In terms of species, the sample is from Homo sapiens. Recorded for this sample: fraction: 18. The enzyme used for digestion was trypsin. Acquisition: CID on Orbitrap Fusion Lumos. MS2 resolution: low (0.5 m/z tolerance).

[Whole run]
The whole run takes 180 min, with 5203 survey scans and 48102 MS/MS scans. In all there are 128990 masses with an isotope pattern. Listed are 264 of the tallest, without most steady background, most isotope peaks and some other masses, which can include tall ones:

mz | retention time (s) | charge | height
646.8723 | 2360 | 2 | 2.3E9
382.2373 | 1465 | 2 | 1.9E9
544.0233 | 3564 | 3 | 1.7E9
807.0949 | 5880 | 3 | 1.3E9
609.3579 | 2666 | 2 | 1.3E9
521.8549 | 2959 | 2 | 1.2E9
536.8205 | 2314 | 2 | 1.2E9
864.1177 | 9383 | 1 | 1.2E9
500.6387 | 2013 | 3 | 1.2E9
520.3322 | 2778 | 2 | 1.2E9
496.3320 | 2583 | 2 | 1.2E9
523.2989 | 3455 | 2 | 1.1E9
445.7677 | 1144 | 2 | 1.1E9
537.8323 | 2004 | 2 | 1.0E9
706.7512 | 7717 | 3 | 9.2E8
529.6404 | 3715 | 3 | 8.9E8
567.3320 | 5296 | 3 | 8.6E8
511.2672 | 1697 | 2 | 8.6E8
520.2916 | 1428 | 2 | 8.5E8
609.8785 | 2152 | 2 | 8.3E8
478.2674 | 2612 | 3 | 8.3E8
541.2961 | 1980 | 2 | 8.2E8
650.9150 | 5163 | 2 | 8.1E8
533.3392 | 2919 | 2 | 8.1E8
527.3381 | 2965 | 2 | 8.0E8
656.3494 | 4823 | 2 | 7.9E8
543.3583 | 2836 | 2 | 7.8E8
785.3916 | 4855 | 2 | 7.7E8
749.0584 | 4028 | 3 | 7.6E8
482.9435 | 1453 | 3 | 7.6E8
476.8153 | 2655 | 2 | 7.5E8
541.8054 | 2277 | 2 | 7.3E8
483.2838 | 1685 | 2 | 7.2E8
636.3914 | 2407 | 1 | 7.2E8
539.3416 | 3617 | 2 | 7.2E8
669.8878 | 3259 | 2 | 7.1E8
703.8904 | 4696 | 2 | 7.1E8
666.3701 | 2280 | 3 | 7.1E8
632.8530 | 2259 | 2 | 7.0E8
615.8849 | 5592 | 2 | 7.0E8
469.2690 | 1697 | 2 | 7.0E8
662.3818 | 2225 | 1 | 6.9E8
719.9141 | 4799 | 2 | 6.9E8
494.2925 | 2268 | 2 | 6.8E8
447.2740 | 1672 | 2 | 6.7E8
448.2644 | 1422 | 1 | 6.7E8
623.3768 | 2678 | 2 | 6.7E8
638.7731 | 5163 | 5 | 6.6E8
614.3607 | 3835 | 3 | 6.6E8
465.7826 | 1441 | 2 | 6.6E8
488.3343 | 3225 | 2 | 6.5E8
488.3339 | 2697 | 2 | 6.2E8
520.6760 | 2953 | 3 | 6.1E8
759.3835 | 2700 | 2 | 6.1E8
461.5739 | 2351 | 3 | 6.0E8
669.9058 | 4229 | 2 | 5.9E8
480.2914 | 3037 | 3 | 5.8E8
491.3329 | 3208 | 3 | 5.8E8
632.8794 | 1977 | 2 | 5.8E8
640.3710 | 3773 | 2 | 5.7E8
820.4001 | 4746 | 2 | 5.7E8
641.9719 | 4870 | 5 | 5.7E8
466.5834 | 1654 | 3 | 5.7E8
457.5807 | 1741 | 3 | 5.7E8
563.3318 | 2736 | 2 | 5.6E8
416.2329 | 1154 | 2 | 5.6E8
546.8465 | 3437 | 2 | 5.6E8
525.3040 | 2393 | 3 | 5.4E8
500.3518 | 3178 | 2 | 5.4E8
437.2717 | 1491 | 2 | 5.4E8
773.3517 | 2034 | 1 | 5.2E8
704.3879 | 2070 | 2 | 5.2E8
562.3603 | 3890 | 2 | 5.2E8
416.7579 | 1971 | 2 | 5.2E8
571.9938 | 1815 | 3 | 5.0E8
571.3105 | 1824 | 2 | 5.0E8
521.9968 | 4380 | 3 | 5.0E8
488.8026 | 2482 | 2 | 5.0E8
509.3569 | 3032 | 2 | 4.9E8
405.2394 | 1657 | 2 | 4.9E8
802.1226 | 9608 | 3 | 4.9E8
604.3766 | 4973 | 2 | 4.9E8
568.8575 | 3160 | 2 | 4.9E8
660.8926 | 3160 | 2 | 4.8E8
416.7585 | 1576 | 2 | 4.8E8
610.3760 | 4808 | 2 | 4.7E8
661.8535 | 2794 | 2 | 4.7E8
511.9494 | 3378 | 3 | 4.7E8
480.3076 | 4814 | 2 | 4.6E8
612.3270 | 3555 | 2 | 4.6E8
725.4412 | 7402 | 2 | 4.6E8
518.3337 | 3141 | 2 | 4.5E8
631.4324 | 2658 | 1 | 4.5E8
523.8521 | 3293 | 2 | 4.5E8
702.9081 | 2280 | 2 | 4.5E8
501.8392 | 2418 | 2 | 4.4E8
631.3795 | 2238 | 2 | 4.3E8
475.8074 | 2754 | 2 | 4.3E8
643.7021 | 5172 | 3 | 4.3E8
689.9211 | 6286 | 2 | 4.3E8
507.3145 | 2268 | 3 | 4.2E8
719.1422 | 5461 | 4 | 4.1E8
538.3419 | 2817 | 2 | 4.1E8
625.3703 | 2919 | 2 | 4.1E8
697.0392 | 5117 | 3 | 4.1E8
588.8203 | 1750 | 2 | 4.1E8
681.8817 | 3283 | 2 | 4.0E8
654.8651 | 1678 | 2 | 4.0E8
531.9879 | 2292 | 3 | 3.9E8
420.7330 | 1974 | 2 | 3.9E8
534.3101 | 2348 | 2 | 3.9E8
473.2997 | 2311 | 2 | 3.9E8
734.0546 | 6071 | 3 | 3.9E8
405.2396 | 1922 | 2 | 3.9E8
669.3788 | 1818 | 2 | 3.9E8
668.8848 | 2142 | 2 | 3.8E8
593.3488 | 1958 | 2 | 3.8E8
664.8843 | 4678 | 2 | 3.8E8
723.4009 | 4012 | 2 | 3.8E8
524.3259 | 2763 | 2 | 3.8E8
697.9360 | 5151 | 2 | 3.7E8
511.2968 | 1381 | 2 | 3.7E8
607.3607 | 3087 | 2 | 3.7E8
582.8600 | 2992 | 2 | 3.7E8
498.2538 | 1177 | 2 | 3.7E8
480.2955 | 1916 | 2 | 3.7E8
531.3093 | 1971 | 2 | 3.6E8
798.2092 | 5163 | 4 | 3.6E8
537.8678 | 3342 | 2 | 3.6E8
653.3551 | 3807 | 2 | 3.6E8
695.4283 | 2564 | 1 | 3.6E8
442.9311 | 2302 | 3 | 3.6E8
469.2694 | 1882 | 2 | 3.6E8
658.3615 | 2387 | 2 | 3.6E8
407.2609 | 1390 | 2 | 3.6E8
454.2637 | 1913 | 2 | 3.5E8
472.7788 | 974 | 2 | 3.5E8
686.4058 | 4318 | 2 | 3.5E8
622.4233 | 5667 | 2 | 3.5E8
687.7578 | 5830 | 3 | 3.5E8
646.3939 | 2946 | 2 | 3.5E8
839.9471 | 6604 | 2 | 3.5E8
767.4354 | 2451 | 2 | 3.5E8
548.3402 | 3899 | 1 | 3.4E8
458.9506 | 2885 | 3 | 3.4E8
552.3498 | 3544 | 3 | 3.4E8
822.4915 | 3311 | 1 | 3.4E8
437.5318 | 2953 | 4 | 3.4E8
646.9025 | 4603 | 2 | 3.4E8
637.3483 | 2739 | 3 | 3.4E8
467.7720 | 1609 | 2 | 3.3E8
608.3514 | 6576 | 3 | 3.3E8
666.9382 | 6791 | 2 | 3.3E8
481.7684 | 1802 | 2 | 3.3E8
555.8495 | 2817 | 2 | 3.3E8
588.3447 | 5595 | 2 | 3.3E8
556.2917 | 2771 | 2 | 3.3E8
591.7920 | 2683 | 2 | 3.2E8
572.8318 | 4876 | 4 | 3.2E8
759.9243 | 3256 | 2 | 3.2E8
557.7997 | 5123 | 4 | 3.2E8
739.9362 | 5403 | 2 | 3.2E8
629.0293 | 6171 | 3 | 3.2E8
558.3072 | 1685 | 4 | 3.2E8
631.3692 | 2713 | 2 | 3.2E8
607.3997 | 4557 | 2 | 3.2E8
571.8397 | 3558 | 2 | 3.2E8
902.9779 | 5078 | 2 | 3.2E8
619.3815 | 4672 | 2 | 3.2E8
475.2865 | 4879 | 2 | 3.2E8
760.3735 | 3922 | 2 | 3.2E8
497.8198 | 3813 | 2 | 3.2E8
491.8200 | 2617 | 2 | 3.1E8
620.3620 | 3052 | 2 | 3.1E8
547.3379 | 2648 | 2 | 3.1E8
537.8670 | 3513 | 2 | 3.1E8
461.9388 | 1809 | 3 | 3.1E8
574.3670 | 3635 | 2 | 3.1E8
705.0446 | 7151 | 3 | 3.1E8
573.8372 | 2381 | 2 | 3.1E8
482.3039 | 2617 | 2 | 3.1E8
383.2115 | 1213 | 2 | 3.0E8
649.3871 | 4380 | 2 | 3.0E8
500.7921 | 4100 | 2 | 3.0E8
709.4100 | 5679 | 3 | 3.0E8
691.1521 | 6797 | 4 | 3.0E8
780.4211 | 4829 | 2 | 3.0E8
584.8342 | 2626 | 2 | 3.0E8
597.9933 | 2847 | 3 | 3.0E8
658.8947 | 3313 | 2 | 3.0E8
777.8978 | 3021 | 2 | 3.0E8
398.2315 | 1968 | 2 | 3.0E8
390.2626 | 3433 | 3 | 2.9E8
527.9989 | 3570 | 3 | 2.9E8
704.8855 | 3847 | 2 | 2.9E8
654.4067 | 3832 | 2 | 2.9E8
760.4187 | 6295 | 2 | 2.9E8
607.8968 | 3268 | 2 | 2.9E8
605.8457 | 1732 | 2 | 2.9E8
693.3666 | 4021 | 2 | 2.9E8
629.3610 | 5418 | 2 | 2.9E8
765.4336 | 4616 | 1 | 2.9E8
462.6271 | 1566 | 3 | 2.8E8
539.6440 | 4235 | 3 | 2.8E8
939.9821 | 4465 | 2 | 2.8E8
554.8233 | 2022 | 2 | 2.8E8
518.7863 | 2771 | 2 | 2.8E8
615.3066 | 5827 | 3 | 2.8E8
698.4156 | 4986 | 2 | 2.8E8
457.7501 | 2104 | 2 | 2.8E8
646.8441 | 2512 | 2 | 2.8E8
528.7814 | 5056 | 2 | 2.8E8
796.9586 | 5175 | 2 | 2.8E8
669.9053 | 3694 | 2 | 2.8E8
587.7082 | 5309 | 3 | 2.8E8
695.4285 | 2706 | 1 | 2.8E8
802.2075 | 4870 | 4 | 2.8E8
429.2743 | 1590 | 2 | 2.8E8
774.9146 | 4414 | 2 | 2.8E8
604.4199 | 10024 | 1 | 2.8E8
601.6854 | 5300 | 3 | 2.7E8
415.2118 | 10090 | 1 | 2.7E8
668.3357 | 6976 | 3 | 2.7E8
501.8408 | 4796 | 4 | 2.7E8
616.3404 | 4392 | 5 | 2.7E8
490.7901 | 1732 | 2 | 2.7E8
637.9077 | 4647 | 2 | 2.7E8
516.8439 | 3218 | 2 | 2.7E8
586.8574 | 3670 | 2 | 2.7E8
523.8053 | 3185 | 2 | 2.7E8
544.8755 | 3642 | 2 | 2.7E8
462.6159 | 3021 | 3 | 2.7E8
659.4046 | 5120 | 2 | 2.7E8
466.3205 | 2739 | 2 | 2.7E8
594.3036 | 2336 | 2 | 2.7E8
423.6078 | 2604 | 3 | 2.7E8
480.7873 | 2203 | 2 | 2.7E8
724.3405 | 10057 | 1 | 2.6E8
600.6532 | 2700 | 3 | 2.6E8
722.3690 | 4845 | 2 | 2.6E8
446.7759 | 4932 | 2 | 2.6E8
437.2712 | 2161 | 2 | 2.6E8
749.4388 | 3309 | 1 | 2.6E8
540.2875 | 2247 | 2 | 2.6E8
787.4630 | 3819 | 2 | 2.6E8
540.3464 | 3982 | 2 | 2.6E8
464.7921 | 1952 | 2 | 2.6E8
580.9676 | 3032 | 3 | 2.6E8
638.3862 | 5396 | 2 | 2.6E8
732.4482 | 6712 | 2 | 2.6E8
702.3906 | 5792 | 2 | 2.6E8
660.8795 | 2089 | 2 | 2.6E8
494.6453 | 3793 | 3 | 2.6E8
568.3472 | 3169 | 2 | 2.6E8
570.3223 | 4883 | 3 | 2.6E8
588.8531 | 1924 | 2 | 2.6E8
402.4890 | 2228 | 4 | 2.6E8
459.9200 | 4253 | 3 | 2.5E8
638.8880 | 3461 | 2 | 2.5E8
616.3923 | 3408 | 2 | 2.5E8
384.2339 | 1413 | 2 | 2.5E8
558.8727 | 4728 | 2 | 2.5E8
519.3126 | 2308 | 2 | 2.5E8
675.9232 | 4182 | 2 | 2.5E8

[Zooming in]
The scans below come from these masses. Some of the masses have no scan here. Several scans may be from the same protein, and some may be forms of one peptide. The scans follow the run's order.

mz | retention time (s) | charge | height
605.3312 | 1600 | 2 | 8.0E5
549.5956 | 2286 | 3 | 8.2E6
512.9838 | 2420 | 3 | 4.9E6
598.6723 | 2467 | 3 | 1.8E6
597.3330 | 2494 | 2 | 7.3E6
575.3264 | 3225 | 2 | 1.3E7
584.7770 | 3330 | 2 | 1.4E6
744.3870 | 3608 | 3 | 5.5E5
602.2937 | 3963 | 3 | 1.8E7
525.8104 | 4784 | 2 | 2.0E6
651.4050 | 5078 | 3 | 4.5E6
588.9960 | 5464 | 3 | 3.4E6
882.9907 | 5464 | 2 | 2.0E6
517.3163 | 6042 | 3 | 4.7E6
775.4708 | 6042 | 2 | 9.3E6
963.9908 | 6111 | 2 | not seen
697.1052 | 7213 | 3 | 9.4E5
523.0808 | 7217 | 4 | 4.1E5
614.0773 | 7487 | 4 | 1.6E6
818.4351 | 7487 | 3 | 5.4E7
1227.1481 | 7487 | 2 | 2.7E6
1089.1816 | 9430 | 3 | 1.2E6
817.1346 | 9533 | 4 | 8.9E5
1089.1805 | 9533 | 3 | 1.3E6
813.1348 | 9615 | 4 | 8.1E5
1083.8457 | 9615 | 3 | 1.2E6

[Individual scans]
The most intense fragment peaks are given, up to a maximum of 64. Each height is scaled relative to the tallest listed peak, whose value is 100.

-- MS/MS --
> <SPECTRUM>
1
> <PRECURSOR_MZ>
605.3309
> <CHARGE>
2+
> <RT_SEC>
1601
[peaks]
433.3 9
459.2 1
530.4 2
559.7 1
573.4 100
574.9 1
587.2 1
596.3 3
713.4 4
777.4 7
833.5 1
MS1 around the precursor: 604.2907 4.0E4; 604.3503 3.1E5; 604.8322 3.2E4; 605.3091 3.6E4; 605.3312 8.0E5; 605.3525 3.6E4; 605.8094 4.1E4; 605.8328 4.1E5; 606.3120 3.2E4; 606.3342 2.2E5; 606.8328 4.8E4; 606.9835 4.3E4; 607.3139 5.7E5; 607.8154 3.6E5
Fragment annotation: {"y2 +GK(+229.16)": 433.3, "b5": 777.4, "precursor-18(2+)": 596.3}
Putative IDs:
#1 (+229.16)-M(+15.99)GEVDGK(+229.16) (confidence 90%)
Source protein: Dedicator of cytokinesis protein 4 (DOCK4, Q8N1I0)

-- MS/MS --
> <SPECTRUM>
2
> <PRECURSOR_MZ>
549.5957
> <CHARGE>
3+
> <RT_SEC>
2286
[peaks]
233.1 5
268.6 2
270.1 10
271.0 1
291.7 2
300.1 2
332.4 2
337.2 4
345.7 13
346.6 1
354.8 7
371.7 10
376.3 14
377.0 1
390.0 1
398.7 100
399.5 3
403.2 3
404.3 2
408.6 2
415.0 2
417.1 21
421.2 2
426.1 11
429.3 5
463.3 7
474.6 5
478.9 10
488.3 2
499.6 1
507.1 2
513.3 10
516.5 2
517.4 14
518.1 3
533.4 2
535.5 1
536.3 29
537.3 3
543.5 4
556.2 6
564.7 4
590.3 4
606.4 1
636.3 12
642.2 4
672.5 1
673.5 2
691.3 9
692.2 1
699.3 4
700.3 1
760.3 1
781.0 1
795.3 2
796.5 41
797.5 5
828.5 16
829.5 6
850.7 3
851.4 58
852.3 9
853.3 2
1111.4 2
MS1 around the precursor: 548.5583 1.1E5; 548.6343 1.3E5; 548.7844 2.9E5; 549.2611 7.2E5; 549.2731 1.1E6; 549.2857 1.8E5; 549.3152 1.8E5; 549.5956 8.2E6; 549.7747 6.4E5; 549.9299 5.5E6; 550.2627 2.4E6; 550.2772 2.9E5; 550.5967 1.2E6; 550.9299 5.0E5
Fragment annotation: {"y1 +K(+229.16)": 376.3, "y2 +C(+57.02)": 536.3, "y3 +Y": 699.3, "y4 +P": 796.5, "y4(2+)": 398.7, "y5(2+) +C(+57.02)": 478.9, "b3 +(+229.16)-EAC(+57.02)": 590.3, "b4 +T": 691.3, "b5 +C(+57.02)": 851.4, "b5(2+)": 426.1, "b7 +PY": 1111.4, "b7(2+)": 556.2, "b4-18(2+)": 337.2, "b5-18(2+)": 417.1, "y2 M+1": 537.3, "b4 M+1": 692.2, "y3 M+1": 700.3, "y4 M+1": 797.5, "b5 M+1": 852.3}
Putative IDs:
#1 (+229.16)-EAC(+57.02)TC(+57.02)PYC(+57.02)K(+229.16) (confidence 99%)
Source protein: Transcription factor Sp1 (SP1, P08047)

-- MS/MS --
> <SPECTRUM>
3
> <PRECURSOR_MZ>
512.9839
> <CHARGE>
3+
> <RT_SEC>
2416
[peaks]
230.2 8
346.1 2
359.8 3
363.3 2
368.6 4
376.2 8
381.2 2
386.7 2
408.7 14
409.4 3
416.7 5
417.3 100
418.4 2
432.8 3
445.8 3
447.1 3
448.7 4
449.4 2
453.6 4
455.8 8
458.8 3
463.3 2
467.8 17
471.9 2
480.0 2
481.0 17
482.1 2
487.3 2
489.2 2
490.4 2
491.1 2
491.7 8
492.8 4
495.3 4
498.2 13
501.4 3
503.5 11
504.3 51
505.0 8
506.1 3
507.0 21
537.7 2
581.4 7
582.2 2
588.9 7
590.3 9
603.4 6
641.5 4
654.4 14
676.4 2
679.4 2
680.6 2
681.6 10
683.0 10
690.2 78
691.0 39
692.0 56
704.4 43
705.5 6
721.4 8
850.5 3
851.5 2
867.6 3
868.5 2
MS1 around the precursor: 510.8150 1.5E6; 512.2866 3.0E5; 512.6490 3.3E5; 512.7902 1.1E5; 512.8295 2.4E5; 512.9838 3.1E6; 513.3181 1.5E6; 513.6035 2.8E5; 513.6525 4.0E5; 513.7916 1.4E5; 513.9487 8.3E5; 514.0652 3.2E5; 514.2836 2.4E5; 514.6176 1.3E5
Fragment annotation: {"y1 +K(+229.16)": 376.2, "y2 +Q": 504.3, "y3 +V": 603.4, "y4 +T": 704.4, "y6(2+) +K(+229.16)D": 588.9, "b3(2+) +(+229.16)-MK(+229.16)D": 417.3, "b4(2+) +T": 467.8, "a2": 690.2, "precursor-18(3+)": 507.0, "y4 M+1": 705.5}
Putative IDs:
#1 (+229.16)-MK(+229.16)DTVQK(+229.16) (confidence 99%)
Source protein: Kinetochore protein Nuf2 (NUF2, Q9BZD4)

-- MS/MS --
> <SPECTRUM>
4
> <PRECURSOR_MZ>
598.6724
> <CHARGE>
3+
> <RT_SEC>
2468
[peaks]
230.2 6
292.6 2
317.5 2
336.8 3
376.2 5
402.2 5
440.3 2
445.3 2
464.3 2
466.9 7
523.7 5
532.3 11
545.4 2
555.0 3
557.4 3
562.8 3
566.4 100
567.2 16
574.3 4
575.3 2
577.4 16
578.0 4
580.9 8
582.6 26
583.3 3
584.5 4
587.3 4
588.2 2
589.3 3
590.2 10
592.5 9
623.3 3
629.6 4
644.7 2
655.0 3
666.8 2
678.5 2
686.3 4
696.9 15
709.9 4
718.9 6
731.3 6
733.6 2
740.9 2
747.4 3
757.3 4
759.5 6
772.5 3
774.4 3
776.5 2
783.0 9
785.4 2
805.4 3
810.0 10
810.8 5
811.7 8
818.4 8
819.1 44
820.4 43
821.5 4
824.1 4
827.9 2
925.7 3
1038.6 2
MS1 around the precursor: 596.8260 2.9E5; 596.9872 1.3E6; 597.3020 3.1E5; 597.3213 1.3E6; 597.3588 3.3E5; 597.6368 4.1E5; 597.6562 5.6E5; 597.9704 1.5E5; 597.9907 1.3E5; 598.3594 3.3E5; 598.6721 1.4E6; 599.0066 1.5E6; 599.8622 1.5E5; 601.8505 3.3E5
Fragment annotation: {"y1 +K(+229.16)": 376.2, "y2 +K(+229.16)": 733.6, "y5(2+) +MAQ": 532.3, "y8(2+) +AEE": 696.9, "b2 +(+229.16)-GD": 402.2, "b5 +AEE": 731.3, "b9(2+)": 709.9, "a3": 445.3, "precursor-18(3+)": 592.5}
Putative IDs:
#1 (+229.16)-GDAEEMAQK(+229.16)K(+229.16) (confidence 90%)
Source protein: Band 4.1-like protein 2 (EPB41L2, O43491)

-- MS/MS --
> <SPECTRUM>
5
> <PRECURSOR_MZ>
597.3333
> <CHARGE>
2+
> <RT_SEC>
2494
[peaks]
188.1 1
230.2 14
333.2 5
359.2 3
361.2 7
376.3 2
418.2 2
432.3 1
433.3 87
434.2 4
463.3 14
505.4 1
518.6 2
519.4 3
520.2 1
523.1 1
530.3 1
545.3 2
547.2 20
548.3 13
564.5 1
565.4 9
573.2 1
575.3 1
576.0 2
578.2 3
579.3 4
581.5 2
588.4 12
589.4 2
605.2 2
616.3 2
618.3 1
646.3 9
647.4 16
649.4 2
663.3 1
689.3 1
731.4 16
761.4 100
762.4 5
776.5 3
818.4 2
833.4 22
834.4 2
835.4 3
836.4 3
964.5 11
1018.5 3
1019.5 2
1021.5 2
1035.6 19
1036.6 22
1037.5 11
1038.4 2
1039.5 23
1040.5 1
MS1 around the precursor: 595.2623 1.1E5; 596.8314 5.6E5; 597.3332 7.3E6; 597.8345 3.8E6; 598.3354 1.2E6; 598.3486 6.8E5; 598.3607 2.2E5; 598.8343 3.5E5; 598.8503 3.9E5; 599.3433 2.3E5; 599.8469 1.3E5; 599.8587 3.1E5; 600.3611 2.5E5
Fragment annotation: {"y1 +K(+229.16)": 376.3, "y2 +G": 433.3, "y3 +D": 548.3, "y4 +V": 647.4, "y5 +E": 776.5, "y6 +G": 833.4, "b1 +(+229.16)-M": 361.2, "b2 +G": 418.2, "b3 +E": 547.2, "b4 +V": 646.3, "b5 +D": 761.4, "b6 +G": 818.4, "y1-17": 359.2, "a1": 333.2, "a3": 519.4, "precursor-18(2+)": 588.4, "y2 M+1": 434.2, "b5 M+1": 762.4, "y6 M+1": 834.4}
Putative IDs:
#1 (+229.16)-MGEVDGK(+229.16) (confidence 99%)
Source protein: Dedicator of cytokinesis protein 4 (DOCK4, Q8N1I0)

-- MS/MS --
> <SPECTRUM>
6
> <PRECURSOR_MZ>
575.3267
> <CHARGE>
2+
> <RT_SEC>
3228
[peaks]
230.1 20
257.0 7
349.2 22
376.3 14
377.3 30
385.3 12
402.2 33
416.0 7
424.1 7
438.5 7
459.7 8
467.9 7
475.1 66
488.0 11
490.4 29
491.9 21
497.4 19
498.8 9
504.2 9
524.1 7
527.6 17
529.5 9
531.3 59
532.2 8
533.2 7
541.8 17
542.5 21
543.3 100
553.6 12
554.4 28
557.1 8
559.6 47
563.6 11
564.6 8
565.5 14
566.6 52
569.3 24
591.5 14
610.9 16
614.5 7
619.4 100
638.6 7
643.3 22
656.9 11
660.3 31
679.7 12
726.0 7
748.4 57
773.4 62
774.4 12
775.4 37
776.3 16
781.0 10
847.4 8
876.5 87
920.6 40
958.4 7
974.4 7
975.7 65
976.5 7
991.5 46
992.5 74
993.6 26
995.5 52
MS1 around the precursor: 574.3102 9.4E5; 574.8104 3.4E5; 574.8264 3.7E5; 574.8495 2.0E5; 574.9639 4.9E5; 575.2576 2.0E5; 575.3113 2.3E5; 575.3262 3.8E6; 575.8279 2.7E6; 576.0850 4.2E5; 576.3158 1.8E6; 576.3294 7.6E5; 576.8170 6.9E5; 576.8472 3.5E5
Fragment annotation: {"y3 +QVR": 402.2, "y4 +E": 531.3, "y5 +E": 660.3, "y6 +I": 773.4, "b1 +(+229.16)-F": 377.3, "b2 +I": 490.4, "b3 +E": 619.4, "b4 +E": 748.4, "b5 +Q": 876.5, "b6 +V": 975.7, "y3-17": 385.3, "y5-17": 643.3, "b6-17": 958.4, "a1": 349.2, "a3": 591.5, "precursor-18(2+)": 566.6, "y4 M+1": 532.2, "y6 M+1": 774.4, "b6 M+1": 976.5}
Putative IDs:
#1 (+229.16)-FIEEQVR (confidence 99%)
Source protein: DNA/RNA-binding protein KIN17 (KIN, O60870)

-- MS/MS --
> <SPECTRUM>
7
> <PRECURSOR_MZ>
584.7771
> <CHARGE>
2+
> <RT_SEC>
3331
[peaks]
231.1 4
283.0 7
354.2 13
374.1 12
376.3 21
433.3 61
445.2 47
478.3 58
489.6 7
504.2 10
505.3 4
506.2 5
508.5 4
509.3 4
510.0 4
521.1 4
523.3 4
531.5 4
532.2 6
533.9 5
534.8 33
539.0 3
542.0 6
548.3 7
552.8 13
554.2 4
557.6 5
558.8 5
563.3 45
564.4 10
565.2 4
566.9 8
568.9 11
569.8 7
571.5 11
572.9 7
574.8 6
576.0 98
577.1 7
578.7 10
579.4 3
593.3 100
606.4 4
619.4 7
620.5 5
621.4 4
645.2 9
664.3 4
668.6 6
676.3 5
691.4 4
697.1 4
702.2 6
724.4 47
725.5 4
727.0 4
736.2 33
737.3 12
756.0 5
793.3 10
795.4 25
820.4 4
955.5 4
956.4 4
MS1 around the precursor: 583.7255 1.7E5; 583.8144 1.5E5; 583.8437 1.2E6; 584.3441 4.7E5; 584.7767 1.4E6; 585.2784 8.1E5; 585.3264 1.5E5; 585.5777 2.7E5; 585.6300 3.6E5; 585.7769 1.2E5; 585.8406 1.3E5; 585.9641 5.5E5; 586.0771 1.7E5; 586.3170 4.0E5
Fragment annotation: nothing assigned
Putative IDs: unassigned

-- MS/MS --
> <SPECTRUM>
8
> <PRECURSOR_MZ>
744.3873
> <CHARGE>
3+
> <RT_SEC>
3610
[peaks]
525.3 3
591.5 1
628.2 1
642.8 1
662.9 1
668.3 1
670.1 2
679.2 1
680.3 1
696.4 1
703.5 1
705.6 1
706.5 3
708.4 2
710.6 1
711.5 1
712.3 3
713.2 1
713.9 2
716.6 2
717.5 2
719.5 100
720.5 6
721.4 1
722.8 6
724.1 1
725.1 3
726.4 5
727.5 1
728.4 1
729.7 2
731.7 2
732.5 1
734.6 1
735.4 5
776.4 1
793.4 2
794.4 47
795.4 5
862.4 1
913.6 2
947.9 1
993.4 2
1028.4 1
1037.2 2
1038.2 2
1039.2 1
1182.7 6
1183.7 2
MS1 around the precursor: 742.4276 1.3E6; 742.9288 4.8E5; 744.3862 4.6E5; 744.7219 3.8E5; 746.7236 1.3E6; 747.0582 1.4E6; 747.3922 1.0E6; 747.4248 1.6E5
Fragment annotation: {"y11": 1182.7, "y13(2+) +VR": 719.5, "b5": 794.4, "b7(2+) +VR": 525.3, "b5 M+1": 795.4, "y11 M+1": 1183.7}
Putative IDs:
#1 (+229.16)-SC(+57.02)TTDVRPISGSRPVC(+57.02)PL (confidence 60%)
Source protein: Tripartite motif-containing protein 26 (TRIM26, Q12899), if the peptide is right

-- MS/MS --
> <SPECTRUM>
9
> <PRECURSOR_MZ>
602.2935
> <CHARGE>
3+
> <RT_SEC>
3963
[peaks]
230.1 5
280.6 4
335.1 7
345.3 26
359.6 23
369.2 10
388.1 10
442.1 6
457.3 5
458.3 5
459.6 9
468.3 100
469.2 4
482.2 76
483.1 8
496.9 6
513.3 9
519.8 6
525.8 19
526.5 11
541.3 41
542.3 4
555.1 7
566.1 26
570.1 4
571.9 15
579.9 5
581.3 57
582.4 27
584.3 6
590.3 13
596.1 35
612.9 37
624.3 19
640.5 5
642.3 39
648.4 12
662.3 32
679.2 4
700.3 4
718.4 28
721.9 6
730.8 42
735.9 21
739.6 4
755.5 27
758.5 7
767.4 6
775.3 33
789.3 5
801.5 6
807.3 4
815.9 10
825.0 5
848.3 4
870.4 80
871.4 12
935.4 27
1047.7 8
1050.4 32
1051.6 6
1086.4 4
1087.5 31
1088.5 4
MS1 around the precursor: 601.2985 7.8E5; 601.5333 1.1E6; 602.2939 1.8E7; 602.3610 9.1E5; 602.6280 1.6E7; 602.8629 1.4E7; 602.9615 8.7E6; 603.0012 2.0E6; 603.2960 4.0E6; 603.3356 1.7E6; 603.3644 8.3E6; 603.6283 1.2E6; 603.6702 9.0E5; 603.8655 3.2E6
Fragment annotation: {"y2 +C(+57.02)R": 335.1, "y3 +F": 482.2, "y4 +V": 581.3, "y5 +H": 718.4, "y5(2+)": 359.6, "y6 +G": 775.3, "y6(2+)": 388.1, "y7 +C(+57.02)": 935.4, "y7(2+)": 468.3, "y8 +D": 1050.4, "y8(2+)": 525.8, "y12(2+)": 730.8, "b1 +(+229.16)-D": 345.3, "b2 +P": 442.1, "b3 +V": 541.3, "b4 +T": 642.3, "b5 +I": 755.5, "b6 +D": 870.4, "b8 +C(+57.02)G": 1087.5, "b9(2+) +H": 612.9, "b10(2+) +V": 662.3, "b11(2+) +F": 735.9, "b12(2+) +C(+57.02)": 815.9, "y5-18": 700.3, "y12-18(2+)": 721.9, "a3": 513.3, "y3 M+1": 483.1, "b3 M+1": 542.3, "b6 M+1": 871.4, "y8 M+1": 1051.6, "b8 M+1": 1088.5}
Putative IDs:
#1 (+229.16)-DPVTIDC(+57.02)GHVFC(+57.02)R (confidence 99%)
Source protein: Tripartite motif-containing protein 26 (TRIM26, Q12899)

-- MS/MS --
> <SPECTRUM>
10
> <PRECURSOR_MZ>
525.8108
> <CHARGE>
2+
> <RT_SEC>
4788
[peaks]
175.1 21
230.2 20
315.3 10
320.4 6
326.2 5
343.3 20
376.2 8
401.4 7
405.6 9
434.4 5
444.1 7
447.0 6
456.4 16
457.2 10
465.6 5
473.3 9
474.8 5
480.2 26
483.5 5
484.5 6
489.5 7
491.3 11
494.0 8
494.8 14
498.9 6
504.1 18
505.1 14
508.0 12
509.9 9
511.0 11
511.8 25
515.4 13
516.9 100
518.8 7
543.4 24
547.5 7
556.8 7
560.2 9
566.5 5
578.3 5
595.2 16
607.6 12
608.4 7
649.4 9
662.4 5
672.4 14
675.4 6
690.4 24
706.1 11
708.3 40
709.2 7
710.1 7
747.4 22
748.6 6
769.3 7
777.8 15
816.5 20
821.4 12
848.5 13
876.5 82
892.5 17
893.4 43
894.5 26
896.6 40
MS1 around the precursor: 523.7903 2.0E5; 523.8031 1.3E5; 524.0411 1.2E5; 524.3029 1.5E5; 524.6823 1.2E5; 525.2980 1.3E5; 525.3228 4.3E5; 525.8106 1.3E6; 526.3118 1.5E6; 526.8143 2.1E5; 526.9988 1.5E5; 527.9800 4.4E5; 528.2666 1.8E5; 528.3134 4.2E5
Fragment annotation: {"y1 +R": 175.1, "y5": 595.2, "y6 +L": 708.3, "b1 +(+229.16)-L": 343.3, "b2 +L": 456.4, "b3 +S": 543.4, "b4 +F": 690.4, "b5 +G": 747.4, "b6 +E": 876.5, "y5-17": 578.3, "b4-18": 672.4, "a1": 315.3, "a3": 515.4, "a6": 848.5, "precursor-18(2+)": 516.9, "y6 M+1": 709.2, "b5 M+1": 748.6}
Putative IDs:
#1 (+229.16)-LLSFGER (confidence 85%)
Source protein: ATPase PAAT (PAAT, Q9H8K7)

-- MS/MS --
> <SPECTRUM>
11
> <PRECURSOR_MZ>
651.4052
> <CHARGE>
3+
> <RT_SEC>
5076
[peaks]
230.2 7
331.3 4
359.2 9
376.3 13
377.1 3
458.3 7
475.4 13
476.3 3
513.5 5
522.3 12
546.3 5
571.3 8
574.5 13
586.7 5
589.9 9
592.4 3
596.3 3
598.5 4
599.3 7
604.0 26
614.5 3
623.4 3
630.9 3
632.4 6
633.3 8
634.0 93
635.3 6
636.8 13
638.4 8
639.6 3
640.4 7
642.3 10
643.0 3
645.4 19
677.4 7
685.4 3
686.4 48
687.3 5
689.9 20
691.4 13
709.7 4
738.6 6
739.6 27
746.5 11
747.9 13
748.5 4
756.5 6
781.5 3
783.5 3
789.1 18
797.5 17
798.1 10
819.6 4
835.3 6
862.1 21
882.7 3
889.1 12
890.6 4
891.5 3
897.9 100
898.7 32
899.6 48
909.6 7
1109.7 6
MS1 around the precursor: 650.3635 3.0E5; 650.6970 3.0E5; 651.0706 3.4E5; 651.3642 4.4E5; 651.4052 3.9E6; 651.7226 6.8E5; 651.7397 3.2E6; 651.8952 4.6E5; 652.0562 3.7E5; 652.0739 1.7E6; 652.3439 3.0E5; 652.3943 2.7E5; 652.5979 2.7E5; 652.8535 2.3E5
Fragment annotation: {"y1 +K(+229.16)": 376.3, "y2 +V": 475.4, "y3 +V": 574.5, "y4 +A": 645.4, "y5 +T": 746.5, "y6 +Y": 909.6, "y7(2+) +K(+229.16)": 634.0, "y8(2+) +D": 691.4, "y9(2+) +I": 747.9, "y10(2+) +V": 797.5, "b1 +(+229.16)-E": 359.2, "b2 +V": 458.3, "b3 +I": 571.3, "b4 +D": 686.4, "b5(2+) +K(+229.16)": 522.3, "b6(2+) +Y": 604.0, "b8(2+) +TA": 689.9, "b9(2+) +V": 739.6, "b10(2+) +V": 789.1, "a1": 331.3, "y1 M+1": 377.1, "y2 M+1": 476.3, "b4 M+1": 687.3}
Putative IDs:
#1 (+229.16)-EVIDK(+229.16)YTAVVK(+229.16) (confidence 99%)
Source protein: DNA/RNA-binding protein KIN17 (KIN, O60870)

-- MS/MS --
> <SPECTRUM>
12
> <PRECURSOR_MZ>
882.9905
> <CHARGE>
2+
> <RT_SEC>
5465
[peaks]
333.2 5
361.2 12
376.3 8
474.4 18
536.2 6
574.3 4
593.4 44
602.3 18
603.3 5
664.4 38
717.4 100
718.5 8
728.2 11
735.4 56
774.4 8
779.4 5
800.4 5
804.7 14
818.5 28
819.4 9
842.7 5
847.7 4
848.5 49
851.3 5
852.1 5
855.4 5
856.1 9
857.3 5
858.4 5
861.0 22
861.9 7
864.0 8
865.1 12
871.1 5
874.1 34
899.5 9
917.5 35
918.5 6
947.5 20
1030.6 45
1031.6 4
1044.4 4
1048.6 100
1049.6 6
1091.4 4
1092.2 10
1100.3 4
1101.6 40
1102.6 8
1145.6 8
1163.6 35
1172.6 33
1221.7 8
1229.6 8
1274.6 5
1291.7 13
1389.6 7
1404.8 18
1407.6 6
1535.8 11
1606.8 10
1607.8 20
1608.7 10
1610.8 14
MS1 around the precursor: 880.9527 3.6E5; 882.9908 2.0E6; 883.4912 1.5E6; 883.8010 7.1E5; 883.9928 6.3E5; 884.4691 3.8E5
Fragment annotation: {"y1 +K(+229.16)": 376.3, "y2 +C(+57.02)": 536.2, "y3 +G": 593.4, "y4 +A": 664.4, "y5 +A": 735.4, "y6 +L": 848.5, "y7 +V": 947.5, "y8 +T": 1048.6, "y9 +D": 1163.6, "y10 +Q": 1291.7, "y11 +L": 1404.8, "b1 +(+229.16)-M": 361.2, "b2 +L": 474.4, "b3 +Q": 602.3, "b4 +D": 717.4, "b5 +T": 818.5, "b6 +V": 917.5, "b7 +L": 1030.6, "b8 +A": 1101.6, "b9 +A": 1172.6, "b10 +G": 1229.6, "y9-18": 1145.6, "b5-18": 800.4, "b6-18": 899.5, "a1": 333.2, "a3": 574.3, "precursor-18(2+)": 874.1, "b3 M+1": 603.3, "b5 M+1": 819.4, "b6 M+1": 918.5, "y8 M+1": 1049.6, "b8 M+1": 1102.6}
Putative IDs:
#1 (+229.16)-MLQDTVLAAGC(+57.02)K(+229.16) (confidence 99%)
Source protein: DNA-directed RNA polymerase III subunit RPC5 (POLR3E, Q9NVU0)

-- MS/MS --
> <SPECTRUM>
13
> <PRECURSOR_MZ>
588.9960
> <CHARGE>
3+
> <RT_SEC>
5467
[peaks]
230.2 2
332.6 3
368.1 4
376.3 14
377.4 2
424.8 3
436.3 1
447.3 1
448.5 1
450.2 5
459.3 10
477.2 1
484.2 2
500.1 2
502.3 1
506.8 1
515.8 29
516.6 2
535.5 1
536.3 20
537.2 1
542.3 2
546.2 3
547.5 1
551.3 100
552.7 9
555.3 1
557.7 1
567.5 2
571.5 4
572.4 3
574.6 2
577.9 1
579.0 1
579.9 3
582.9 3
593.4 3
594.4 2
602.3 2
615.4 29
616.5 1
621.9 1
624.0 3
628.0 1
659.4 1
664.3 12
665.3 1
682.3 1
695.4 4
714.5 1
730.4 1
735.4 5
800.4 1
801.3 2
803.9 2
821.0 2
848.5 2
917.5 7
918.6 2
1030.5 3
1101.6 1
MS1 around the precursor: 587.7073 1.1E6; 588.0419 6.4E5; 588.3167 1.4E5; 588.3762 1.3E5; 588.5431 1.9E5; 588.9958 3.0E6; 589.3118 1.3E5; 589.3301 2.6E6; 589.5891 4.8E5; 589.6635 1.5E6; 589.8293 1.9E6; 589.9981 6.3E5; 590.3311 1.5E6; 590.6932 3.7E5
The same neutral mass as scan 12, in a different charge state and at about the same time. Recurring here: scan 12's b6, b7, y1, y2, y3, y4 and y5.
Fragment annotation: {"y1 +K(+229.16)": 376.3, "y2 +C(+57.02)": 536.3, "y3 +G": 593.4, "y4 +A": 664.3, "y4(2+)": 332.6, "y5 +A": 735.4, "y5(2+)": 368.1, "y6(2+) +L": 424.8, "b6": 917.5, "b6(2+)": 459.3, "b7 +L": 1030.5, "b8(2+) +A": 551.3, "b10(2+) +AG": 615.4, "b11(2+) +C(+57.02)": 695.4, "b5-17": 801.3, "b6-18(2+)": 450.2, "b7(2+) or y8-18(2+)": 515.8, "y1 M+1": 377.4, "y2 M+1": 537.2, "y4 M+1": 665.3, "b6 M+1": 918.6}
Putative IDs:
#1 (+229.16)-MLQDTVLAAGC(+57.02)K(+229.16) (confidence 99%)
Source protein: DNA-directed RNA polymerase III subunit RPC5 (POLR3E, Q9NVU0)

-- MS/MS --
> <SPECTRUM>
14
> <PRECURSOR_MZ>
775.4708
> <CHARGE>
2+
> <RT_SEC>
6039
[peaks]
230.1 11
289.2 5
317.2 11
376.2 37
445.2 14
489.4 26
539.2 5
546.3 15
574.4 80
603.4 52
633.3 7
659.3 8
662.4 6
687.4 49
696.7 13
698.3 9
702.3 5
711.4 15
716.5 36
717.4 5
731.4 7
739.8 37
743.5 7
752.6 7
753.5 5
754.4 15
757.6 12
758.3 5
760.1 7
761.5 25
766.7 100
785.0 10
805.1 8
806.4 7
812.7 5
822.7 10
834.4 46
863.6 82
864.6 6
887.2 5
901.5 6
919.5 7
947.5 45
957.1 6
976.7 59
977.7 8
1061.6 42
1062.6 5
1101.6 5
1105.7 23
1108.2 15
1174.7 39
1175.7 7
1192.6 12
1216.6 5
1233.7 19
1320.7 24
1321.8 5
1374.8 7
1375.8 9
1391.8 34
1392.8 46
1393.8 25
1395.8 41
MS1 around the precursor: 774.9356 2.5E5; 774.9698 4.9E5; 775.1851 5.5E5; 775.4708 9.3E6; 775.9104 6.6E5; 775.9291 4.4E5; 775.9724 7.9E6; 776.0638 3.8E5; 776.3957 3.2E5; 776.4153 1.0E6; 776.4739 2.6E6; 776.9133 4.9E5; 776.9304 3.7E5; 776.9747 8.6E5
Fragment annotation: {"y1 +K(+229.16)": 376.2, "y2 +L": 489.4, "y3 +N": 603.4, "y4 +L": 716.5, "y5 +F": 863.6, "y6 +I": 976.7, "y7 +E": 1105.7, "y8 +Q": 1233.7, "b1 +(+229.16)-S": 317.2, "b2 +Q": 445.2, "b3 +E": 574.4, "b4 +I": 687.4, "b5 +F": 834.4, "b6 +L": 947.5, "b7 +N": 1061.6, "b8 +L": 1174.7, "a1": 289.2, "a3": 546.3, "a4": 659.3, "a5": 806.4, "a6": 919.5, "precursor-18(2+)": 766.7, "y4 M+1": 717.4, "y5 M+1": 864.6, "y6 M+1": 977.7, "b7 M+1": 1062.6, "b8 M+1": 1175.7}
Putative IDs:
#1 (+229.16)-SQEIFLNLK(+229.16) (confidence 99%)
Source protein: Kinetochore protein Nuf2 (NUF2, Q9BZD4)

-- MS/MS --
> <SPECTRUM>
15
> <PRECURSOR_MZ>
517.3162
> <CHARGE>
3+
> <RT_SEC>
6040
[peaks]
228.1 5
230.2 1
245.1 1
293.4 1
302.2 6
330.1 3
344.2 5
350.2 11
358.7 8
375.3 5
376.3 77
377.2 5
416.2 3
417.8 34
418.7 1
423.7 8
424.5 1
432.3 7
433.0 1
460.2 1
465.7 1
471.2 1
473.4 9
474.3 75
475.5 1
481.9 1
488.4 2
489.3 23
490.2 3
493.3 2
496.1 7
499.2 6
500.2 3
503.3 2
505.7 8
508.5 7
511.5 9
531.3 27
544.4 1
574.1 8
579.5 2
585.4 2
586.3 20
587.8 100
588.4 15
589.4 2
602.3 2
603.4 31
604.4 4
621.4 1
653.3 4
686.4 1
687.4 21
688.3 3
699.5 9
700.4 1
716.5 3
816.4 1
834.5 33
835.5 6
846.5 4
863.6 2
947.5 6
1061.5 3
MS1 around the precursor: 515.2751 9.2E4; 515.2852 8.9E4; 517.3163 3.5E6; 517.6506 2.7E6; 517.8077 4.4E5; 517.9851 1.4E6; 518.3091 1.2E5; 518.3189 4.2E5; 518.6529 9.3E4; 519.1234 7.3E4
The same neutral mass as scan 14, in a different charge state and at about the same time. Recurring here: that scan's b4, b5, b6, b7, y1, y2, y3 and y4.
Fragment annotation: {"y1 +K(+229.16)": 376.3, "y2 +L": 489.3, "y3 +N": 603.4, "y3(2+)": 302.2, "y4 +L": 716.5, "y4(2+)": 358.7, "y5(2+) +F": 432.3, "b4": 687.4, "b4(2+)": 344.2, "b5 +F": 834.5, "b5(2+)": 417.8, "b6 +L": 947.5, "b6(2+)": 474.3, "b7 +N": 1061.5, "b7(2+)": 531.3, "b8(2+) +L": 587.8, "y3-17": 586.3, "y4-17": 699.5, "y5-17": 846.5, "y4-17(2+) or y4-18(2+)": 350.2, "y5-17(2+) or y5-18(2+)": 423.7, "precursor-18(3+)": 511.5, "y1 M+1": 377.2, "y2 M+1": 490.2, "y3 M+1": 604.4, "b4 M+1": 688.3, "y4-17 M+1": 700.4, "b5 M+1": 835.5}
Putative IDs:
#1 (+229.16)-SQEIFLNLK(+229.16) (confidence 99%)
Source protein: Kinetochore protein Nuf2 (NUF2, Q9BZD4)

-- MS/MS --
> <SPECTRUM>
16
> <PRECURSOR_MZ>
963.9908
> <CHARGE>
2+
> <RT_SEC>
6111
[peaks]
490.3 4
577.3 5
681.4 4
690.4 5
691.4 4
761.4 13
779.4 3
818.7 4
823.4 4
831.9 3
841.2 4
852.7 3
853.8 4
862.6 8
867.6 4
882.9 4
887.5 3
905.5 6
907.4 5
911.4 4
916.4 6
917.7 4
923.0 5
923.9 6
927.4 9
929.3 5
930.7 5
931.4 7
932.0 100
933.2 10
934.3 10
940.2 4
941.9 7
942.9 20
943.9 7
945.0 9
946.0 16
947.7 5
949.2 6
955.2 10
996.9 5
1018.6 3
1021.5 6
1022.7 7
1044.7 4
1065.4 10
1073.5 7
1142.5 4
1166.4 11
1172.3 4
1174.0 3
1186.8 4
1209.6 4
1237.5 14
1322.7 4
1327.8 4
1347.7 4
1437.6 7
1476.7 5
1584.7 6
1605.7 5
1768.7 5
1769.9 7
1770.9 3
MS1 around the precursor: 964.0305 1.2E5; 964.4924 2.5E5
Fragment annotation: {"y6": 823.4, "y9 +GGQ": 1065.4, "y10 +T": 1166.4, "y11 +A": 1237.5, "y13 +SL": 1437.6, "y14 +F": 1584.7, "b2 +(+229.16)-LF": 490.3, "b3 +S": 577.3, "b4 +L": 690.4, "b5 +A": 761.4, "b6 +T": 862.6, "b11": 1347.7, "b12 +E": 1476.7, "b13 +E": 1605.7, "precursor-18(2+)": 955.2}
Putative IDs:
#1 (+229.16)-LFSLATGGQNEEEFR (confidence 99%)
Source protein: Dedicator of cytokinesis protein 4 (DOCK4, Q8N1I0)

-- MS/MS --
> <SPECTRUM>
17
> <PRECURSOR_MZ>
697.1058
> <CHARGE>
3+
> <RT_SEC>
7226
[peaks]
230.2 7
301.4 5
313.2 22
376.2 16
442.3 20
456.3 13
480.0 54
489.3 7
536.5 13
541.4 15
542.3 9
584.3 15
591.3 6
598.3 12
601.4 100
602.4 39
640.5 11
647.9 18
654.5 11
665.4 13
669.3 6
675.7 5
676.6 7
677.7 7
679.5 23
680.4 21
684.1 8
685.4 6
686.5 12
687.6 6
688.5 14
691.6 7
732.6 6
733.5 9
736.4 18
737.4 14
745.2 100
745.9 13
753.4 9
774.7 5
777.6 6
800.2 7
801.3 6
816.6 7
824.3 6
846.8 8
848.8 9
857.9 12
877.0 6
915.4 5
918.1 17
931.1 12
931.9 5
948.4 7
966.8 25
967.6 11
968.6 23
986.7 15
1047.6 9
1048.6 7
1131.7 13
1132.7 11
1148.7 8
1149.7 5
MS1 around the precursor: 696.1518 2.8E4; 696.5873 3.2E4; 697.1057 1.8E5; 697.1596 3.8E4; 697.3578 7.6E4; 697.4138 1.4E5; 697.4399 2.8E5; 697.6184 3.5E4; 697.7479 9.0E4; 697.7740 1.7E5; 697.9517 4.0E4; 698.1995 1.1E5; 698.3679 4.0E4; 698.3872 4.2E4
Fragment annotation: {"y1 +K(+229.16)": 376.2, "y3 +PQ": 601.4, "y3(2+)": 301.4, "y4(2+) +K(+229.16)": 480.0, "y5(2+) +L": 536.5, "b2 +(+229.16)-LV": 442.3, "b3 +V": 541.4, "b4 +V": 640.5, "b8": 1131.7, "b9(2+) +K(+229.16)": 745.2, "b11(2+) +PQ": 857.9, "y3 M+1": 602.4, "b8 M+1": 1132.7}
Putative IDs:
#1 (+229.16)-LVVVLC(+47.98)NLK(+229.16)PQK(+229.16) (confidence 85%)
Source protein: Tyrosine--tRNA ligase, cytoplasmic (YARS1, P54577)

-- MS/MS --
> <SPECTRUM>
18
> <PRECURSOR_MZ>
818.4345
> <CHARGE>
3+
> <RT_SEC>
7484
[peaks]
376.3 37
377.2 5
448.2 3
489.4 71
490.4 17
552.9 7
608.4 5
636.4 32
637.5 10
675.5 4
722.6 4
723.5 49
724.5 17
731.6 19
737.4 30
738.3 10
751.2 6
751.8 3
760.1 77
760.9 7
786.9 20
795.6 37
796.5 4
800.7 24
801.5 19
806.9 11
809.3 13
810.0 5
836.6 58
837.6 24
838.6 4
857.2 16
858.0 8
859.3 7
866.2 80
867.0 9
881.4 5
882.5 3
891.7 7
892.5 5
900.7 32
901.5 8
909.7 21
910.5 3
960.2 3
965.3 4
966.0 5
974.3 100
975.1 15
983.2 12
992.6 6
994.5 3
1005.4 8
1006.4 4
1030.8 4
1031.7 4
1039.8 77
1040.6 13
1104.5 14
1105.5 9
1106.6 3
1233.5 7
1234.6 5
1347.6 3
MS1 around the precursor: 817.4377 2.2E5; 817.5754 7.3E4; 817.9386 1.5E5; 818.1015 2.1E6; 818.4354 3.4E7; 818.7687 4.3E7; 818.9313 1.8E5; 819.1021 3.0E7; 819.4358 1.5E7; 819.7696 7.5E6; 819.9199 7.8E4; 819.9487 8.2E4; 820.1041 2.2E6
Fragment annotation: {"y1 +K(+229.16)": 376.3, "y2 +I": 489.4, "y3 +F": 636.4, "y4 +S": 723.5, "y5 +L": 836.6, "y7 +GV": 992.6, "y10(2+) +ENN": 675.5, "y14(2+)": 859.3, "b2 +(+229.16)-AF": 448.2, "b4 +C(+57.02)E": 737.4, "b7 +PGN": 1005.4, "b8 +V": 1104.5, "b9 +E": 1233.5, "b10 +N": 1347.6, "b11(2+) +N": 731.6, "b12(2+) +G": 760.1, "b13(2+) +V": 809.3, "b14(2+) +L": 866.2, "b15(2+) +S": 909.7, "b16(2+) +F": 983.2, "b17(2+) +I": 1039.8, "y16-18(2+)": 994.5, "b14-18(2+)": 857.2, "b15-18(2+)": 900.7, "b16-18(2+)": 974.3, "y1 M+1": 377.2, "y2 M+1": 490.4, "y3 M+1": 637.5, "y4 M+1": 724.5, "b4 M+1": 738.3, "y5 M+1": 837.6, "b7 M+1": 1006.4, "b8 M+1": 1105.5, "b9 M+1": 1234.6}
Putative IDs:
#1 (+229.16)-AFC(+57.02)EPGNVENNGVLSFIK(+229.16) (confidence 99%)
Source protein: Tyrosine--tRNA ligase, cytoplasmic (YARS1, P54577)

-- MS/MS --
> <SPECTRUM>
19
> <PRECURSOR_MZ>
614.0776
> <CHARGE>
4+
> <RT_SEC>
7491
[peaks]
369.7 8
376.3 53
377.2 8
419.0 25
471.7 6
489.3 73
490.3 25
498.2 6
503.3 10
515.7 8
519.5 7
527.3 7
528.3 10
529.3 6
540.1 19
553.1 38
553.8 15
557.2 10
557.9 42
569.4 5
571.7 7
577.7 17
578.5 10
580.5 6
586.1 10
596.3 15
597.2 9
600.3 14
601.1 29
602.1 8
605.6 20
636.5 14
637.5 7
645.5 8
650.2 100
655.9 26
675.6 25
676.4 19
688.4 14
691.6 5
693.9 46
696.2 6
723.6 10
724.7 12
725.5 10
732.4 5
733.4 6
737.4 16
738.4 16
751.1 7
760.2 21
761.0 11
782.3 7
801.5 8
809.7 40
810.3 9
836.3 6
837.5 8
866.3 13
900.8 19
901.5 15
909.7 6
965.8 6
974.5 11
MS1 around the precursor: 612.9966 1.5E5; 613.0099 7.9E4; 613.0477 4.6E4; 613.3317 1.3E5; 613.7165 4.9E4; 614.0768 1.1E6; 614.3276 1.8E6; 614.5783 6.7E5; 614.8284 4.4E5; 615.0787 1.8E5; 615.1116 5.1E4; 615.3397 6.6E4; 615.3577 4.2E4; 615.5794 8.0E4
The same neutral mass as scan 18, in a different charge state and at about the same time. The peaks in common include scan 18's b4, b12(2+), b13(2+), y1, y2, y3, y4 and y10(2+).
Fragment annotation: {"y1 +K(+229.16)": 376.3, "y2 +I": 489.3, "y3 +F": 636.5, "y4 +S": 723.6, "y5(2+) +L": 419.0, "y10(2+)": 675.6, "b4": 737.4, "b12(2+)": 760.2, "b13(2+) +V": 809.7, "y1 M+1": 377.2, "y2 M+1": 490.3, "y3 M+1": 637.5}
Putative IDs:
#1 (+229.16)-AFC(+57.02)EPGNVENNGVLSFIK(+229.16) (confidence 99%)
Source protein: Tyrosine--tRNA ligase, cytoplasmic (YARS1, P54577)

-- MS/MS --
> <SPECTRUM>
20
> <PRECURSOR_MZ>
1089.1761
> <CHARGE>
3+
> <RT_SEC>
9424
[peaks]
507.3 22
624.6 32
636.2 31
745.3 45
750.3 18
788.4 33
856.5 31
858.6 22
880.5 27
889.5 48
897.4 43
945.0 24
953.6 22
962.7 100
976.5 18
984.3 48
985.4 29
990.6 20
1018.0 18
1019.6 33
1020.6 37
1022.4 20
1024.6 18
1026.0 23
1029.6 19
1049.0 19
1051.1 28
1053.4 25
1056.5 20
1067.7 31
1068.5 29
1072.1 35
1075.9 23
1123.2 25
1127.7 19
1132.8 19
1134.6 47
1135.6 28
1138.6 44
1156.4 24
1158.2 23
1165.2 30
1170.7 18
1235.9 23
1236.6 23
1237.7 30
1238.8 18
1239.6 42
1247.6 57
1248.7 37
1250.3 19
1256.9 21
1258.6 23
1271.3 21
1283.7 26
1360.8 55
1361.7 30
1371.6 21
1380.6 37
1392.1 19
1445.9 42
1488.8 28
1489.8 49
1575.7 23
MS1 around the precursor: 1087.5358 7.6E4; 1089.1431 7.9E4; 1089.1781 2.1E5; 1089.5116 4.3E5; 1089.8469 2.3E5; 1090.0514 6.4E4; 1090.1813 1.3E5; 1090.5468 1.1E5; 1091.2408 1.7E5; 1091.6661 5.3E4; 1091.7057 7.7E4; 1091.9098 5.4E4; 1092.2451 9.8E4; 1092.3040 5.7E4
Fragment annotation: {"y4": 507.3, "y5 +E": 636.2, "y6 +N": 750.3, "y7 +F": 897.4, "y8 +S": 984.3, "y10 +GD": 1156.4, "y11 +D": 1271.3, "y13 +M(+15.99)A": 1489.8, "y13(2+)": 745.3, "y16(2+) +SSN": 889.5, "b6": 856.5, "b7 +Y": 1019.6, "b8 +D": 1134.6, "b9 +I": 1247.6, "b10 +L": 1360.8, "b11 +Q": 1488.8, "b12 +S": 1575.7, "b15(2+) +SNM(+15.99)": 962.7, "b21(2+)": 1258.6, "b23(2+) +NE": 1380.6, "b24(2+) +M": 1445.9, "b19-18(2+)": 1132.8, "y17(2+) or b15-18(2+)": 953.6, "y8 M+1": 985.4, "b8 M+1": 1135.6, "b9 M+1": 1248.7, "b10 M+1": 1361.7}
Putative IDs:
#1 (+229.16)-LLASEIYDILQSSNM(+15.99)ADGDSFNEMNSR (confidence 99%)
Source protein: Armadillo repeat-containing protein 1 (ARMC1, Q9NVT9)

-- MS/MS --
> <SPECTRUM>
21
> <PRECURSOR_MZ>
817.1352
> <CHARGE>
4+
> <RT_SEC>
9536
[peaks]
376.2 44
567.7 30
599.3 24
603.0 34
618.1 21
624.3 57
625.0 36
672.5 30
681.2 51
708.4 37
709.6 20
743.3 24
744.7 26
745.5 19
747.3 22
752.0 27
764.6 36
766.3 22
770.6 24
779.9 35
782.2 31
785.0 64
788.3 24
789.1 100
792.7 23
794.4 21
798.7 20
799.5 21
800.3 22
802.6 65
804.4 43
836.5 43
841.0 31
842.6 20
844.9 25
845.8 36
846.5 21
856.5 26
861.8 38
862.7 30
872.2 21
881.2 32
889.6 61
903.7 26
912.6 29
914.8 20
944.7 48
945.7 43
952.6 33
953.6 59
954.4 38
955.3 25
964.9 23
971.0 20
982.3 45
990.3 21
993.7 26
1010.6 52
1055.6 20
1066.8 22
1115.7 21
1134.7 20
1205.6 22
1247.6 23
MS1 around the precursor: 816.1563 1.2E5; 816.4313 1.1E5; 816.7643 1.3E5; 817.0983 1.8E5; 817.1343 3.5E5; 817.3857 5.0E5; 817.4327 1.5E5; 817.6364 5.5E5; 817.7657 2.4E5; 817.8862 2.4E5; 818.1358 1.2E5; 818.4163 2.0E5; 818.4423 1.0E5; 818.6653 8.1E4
The same neutral mass as scan 20, at another charge, but 2 min later. A modification may sit on another residue here, which would move the fragments between the two sites. Recurring here: scan 20's b6, b8, b9 and y16(2+).
Fragment annotation: {"y3 +NSR": 376.2, "y6 +NEM(+15.99)": 766.3, "y14(2+)": 802.6, "y15(2+) +S": 845.8, "y16(2+) +S": 889.6, "y17(2+) +Q": 953.6, "y19(2+) +IL": 1066.8, "y21(2+) +YD": 1205.6, "b5": 743.3, "b6 +I": 856.5, "b8 +YD": 1134.7, "b9 +I": 1247.6, "b16(2+)": 990.3}
Putative IDs:
#1 (+229.16)-LLASEIYDILQSSNMADGDSFNEM(+15.99)NSR (confidence 85%)
Source protein: Armadillo repeat-containing protein 1 (ARMC1, Q9NVT9)

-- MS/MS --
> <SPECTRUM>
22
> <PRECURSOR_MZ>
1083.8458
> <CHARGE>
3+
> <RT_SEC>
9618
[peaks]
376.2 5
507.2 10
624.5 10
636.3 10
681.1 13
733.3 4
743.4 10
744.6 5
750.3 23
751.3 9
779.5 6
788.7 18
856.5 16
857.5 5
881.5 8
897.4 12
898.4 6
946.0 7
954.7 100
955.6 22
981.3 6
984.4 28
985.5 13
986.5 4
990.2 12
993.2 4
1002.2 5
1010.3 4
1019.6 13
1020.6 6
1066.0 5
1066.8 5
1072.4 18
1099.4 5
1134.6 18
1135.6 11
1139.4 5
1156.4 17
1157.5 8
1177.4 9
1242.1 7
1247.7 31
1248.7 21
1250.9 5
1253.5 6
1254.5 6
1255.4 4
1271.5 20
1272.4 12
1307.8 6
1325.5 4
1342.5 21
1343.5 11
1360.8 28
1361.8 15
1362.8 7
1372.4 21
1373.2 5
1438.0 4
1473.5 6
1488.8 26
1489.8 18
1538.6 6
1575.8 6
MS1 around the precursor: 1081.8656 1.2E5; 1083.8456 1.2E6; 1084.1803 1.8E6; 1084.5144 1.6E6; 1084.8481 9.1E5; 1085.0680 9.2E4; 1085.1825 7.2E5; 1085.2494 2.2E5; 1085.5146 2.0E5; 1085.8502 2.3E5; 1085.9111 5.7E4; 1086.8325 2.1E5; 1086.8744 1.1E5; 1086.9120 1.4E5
Against scan 20, the neutral mass is about 15.99 Da lighter. Recurring here: scan 20's b12, y4, y5, y6, y7, y8, y10 and y11. Moved by the same mass, divided by the ion's charge: that scan's b15(2+) to 954.7, b23(2+) to 1372.4, b24(2+) to 1438.0, y13 to 1473.5, y16(2+) to 881.5.
Fragment annotation: {"y3 +NSR": 376.2, "y4 +M": 507.2, "y5 +E": 636.3, "y6 +N": 750.3, "y7 +F": 897.4, "y8 +S": 984.4, "y9 +D": 1099.4, "y10 +G": 1156.4, "y11 +D": 1271.5, "y12 +A": 1342.5, "y13 +M": 1473.5, "y16(2+) +SSN": 881.5, "b5": 743.4, "b6 +I": 856.5, "b7 +Y": 1019.6, "b8 +D": 1134.6, "b9 +I": 1247.7, "b9(2+)": 624.5, "b10 +L": 1360.8, "b10(2+)": 681.1, "b11 +Q": 1488.8, "b12 +S": 1575.8, "b12(2+)": 788.7, "b15(2+) +SNM": 954.7, "b16(2+) +A": 990.2, "b20(2+)": 1177.4, "b22(2+) +FN": 1307.8, "b23(2+) +E": 1372.4, "b24(2+) +M": 1438.0, "y6-17": 733.3, "y10-17": 1139.4, "y11-18": 1253.5, "y12-17": 1325.5, "y6 M+1": 751.3, "b6 M+1": 857.5, "y7 M+1": 898.4, "y8 M+1": 985.5, "b7 M+1": 1020.6, "b8 M+1": 1135.6, "y10 M+1": 1157.5, "b9 M+1": 1248.7, "y11 M+1": 1272.4, "y12 M+1": 1343.5, "b10 M+1": 1361.8, "b11 M+1": 1489.8}
Putative IDs:
#1 (+229.16)-LLASEIYDILQSSNMADGDSFNEMNSR (confidence 99%)
Source protein: Armadillo repeat-containing protein 1 (ARMC1, Q9NVT9)

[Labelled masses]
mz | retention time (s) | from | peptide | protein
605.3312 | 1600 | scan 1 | (+229.16)-M(+15.99)GEVDGK(+229.16) | DOCK4
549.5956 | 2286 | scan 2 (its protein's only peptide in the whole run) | (+229.16)-EAC(+57.02)TC(+57.02)PYC(+57.02)K(+229.16) | SP1 (rests on one peptide)
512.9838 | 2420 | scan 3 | (+229.16)-MK(+229.16)DTVQK(+229.16) | NUF2
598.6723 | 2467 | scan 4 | (+229.16)-GDAEEMAQK(+229.16)K(+229.16) | EPB41L2
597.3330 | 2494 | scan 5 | (+229.16)-MGEVDGK(+229.16) | DOCK4
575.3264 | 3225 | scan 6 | (+229.16)-FIEEQVR | KIN
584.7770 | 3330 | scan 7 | unassigned | -
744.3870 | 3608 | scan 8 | (+229.16)-SC(+57.02)TTDVRPISGSRPVC(+57.02)PL (uncertain) | TRIM26, if the peptide is right
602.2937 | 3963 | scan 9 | (+229.16)-DPVTIDC(+57.02)GHVFC(+57.02)R | TRIM26
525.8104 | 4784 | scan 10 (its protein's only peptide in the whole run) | (+229.16)-LLSFGER | PAAT (rests on one peptide)
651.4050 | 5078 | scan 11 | (+229.16)-EVIDK(+229.16)YTAVVK(+229.16) | KIN
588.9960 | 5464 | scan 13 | (+229.16)-MLQDTVLAAGC(+57.02)K(+229.16) | POLR3E
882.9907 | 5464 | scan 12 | (+229.16)-MLQDTVLAAGC(+57.02)K(+229.16) | POLR3E
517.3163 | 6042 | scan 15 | (+229.16)-SQEIFLNLK(+229.16) | NUF2
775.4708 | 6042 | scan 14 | (+229.16)-SQEIFLNLK(+229.16) | NUF2
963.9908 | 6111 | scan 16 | (+229.16)-LFSLATGGQNEEEFR | DOCK4
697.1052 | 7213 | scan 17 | (+229.16)-LVVVLC(+47.98)NLK(+229.16)PQK(+229.16) | YARS1
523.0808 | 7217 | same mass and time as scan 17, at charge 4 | (+229.16)-LVVVLC(+47.98)NLK(+229.16)PQK(+229.16) | YARS1
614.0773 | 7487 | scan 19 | (+229.16)-AFC(+57.02)EPGNVENNGVLSFIK(+229.16) | YARS1
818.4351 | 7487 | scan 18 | (+229.16)-AFC(+57.02)EPGNVENNGVLSFIK(+229.16) | YARS1
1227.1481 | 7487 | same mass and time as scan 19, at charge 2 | (+229.16)-AFC(+57.02)EPGNVENNGVLSFIK(+229.16) | YARS1
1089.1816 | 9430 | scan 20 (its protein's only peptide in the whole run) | (+229.16)-LLASEIYDILQSSNM(+15.99)ADGDSFNEMNSR | ARMC1 (rests on one peptide)
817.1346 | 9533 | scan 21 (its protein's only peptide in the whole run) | (+229.16)-LLASEIYDILQSSNMADGDSFNEM(+15.99)NSR | ARMC1 (rests on one peptide)
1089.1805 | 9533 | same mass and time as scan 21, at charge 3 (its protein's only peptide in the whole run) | (+229.16)-LLASEIYDILQSSNMADGDSFNEM(+15.99)NSR | ARMC1 (rests on one peptide)
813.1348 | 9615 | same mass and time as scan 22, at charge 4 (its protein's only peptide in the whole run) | (+229.16)-LLASEIYDILQSSNMADGDSFNEMNSR | ARMC1 (rests on one peptide)
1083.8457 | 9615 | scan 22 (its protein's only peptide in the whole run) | (+229.16)-LLASEIYDILQSSNMADGDSFNEMNSR | ARMC1 (rests on one peptide)

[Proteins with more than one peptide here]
- Scans 1, 5 and 16: 2 peptides of Dedicator of cytokinesis protein 4 (DOCK4, Q8N1I0). These scans cover residues 718-732 and 1171-1177 of its 1966 residues.
- Scans 3, 14 and 15: 2 peptides of Kinetochore protein Nuf2 (NUF2, Q9BZD4). These scans cover residues 258-264 and 419-427 of its 464 residues.
- Scans 6 and 11: 2 peptides of DNA/RNA-binding protein KIN17 (KIN, O60870). These scans cover residues 172-178 and 307-317 of its 393 residues.
- Scans 17, 18 and 19: 2 peptides of Tyrosine--tRNA ligase, cytoplasmic (YARS1, P54577). These scans cover residues 248-265 and 419-430 of its 528 residues.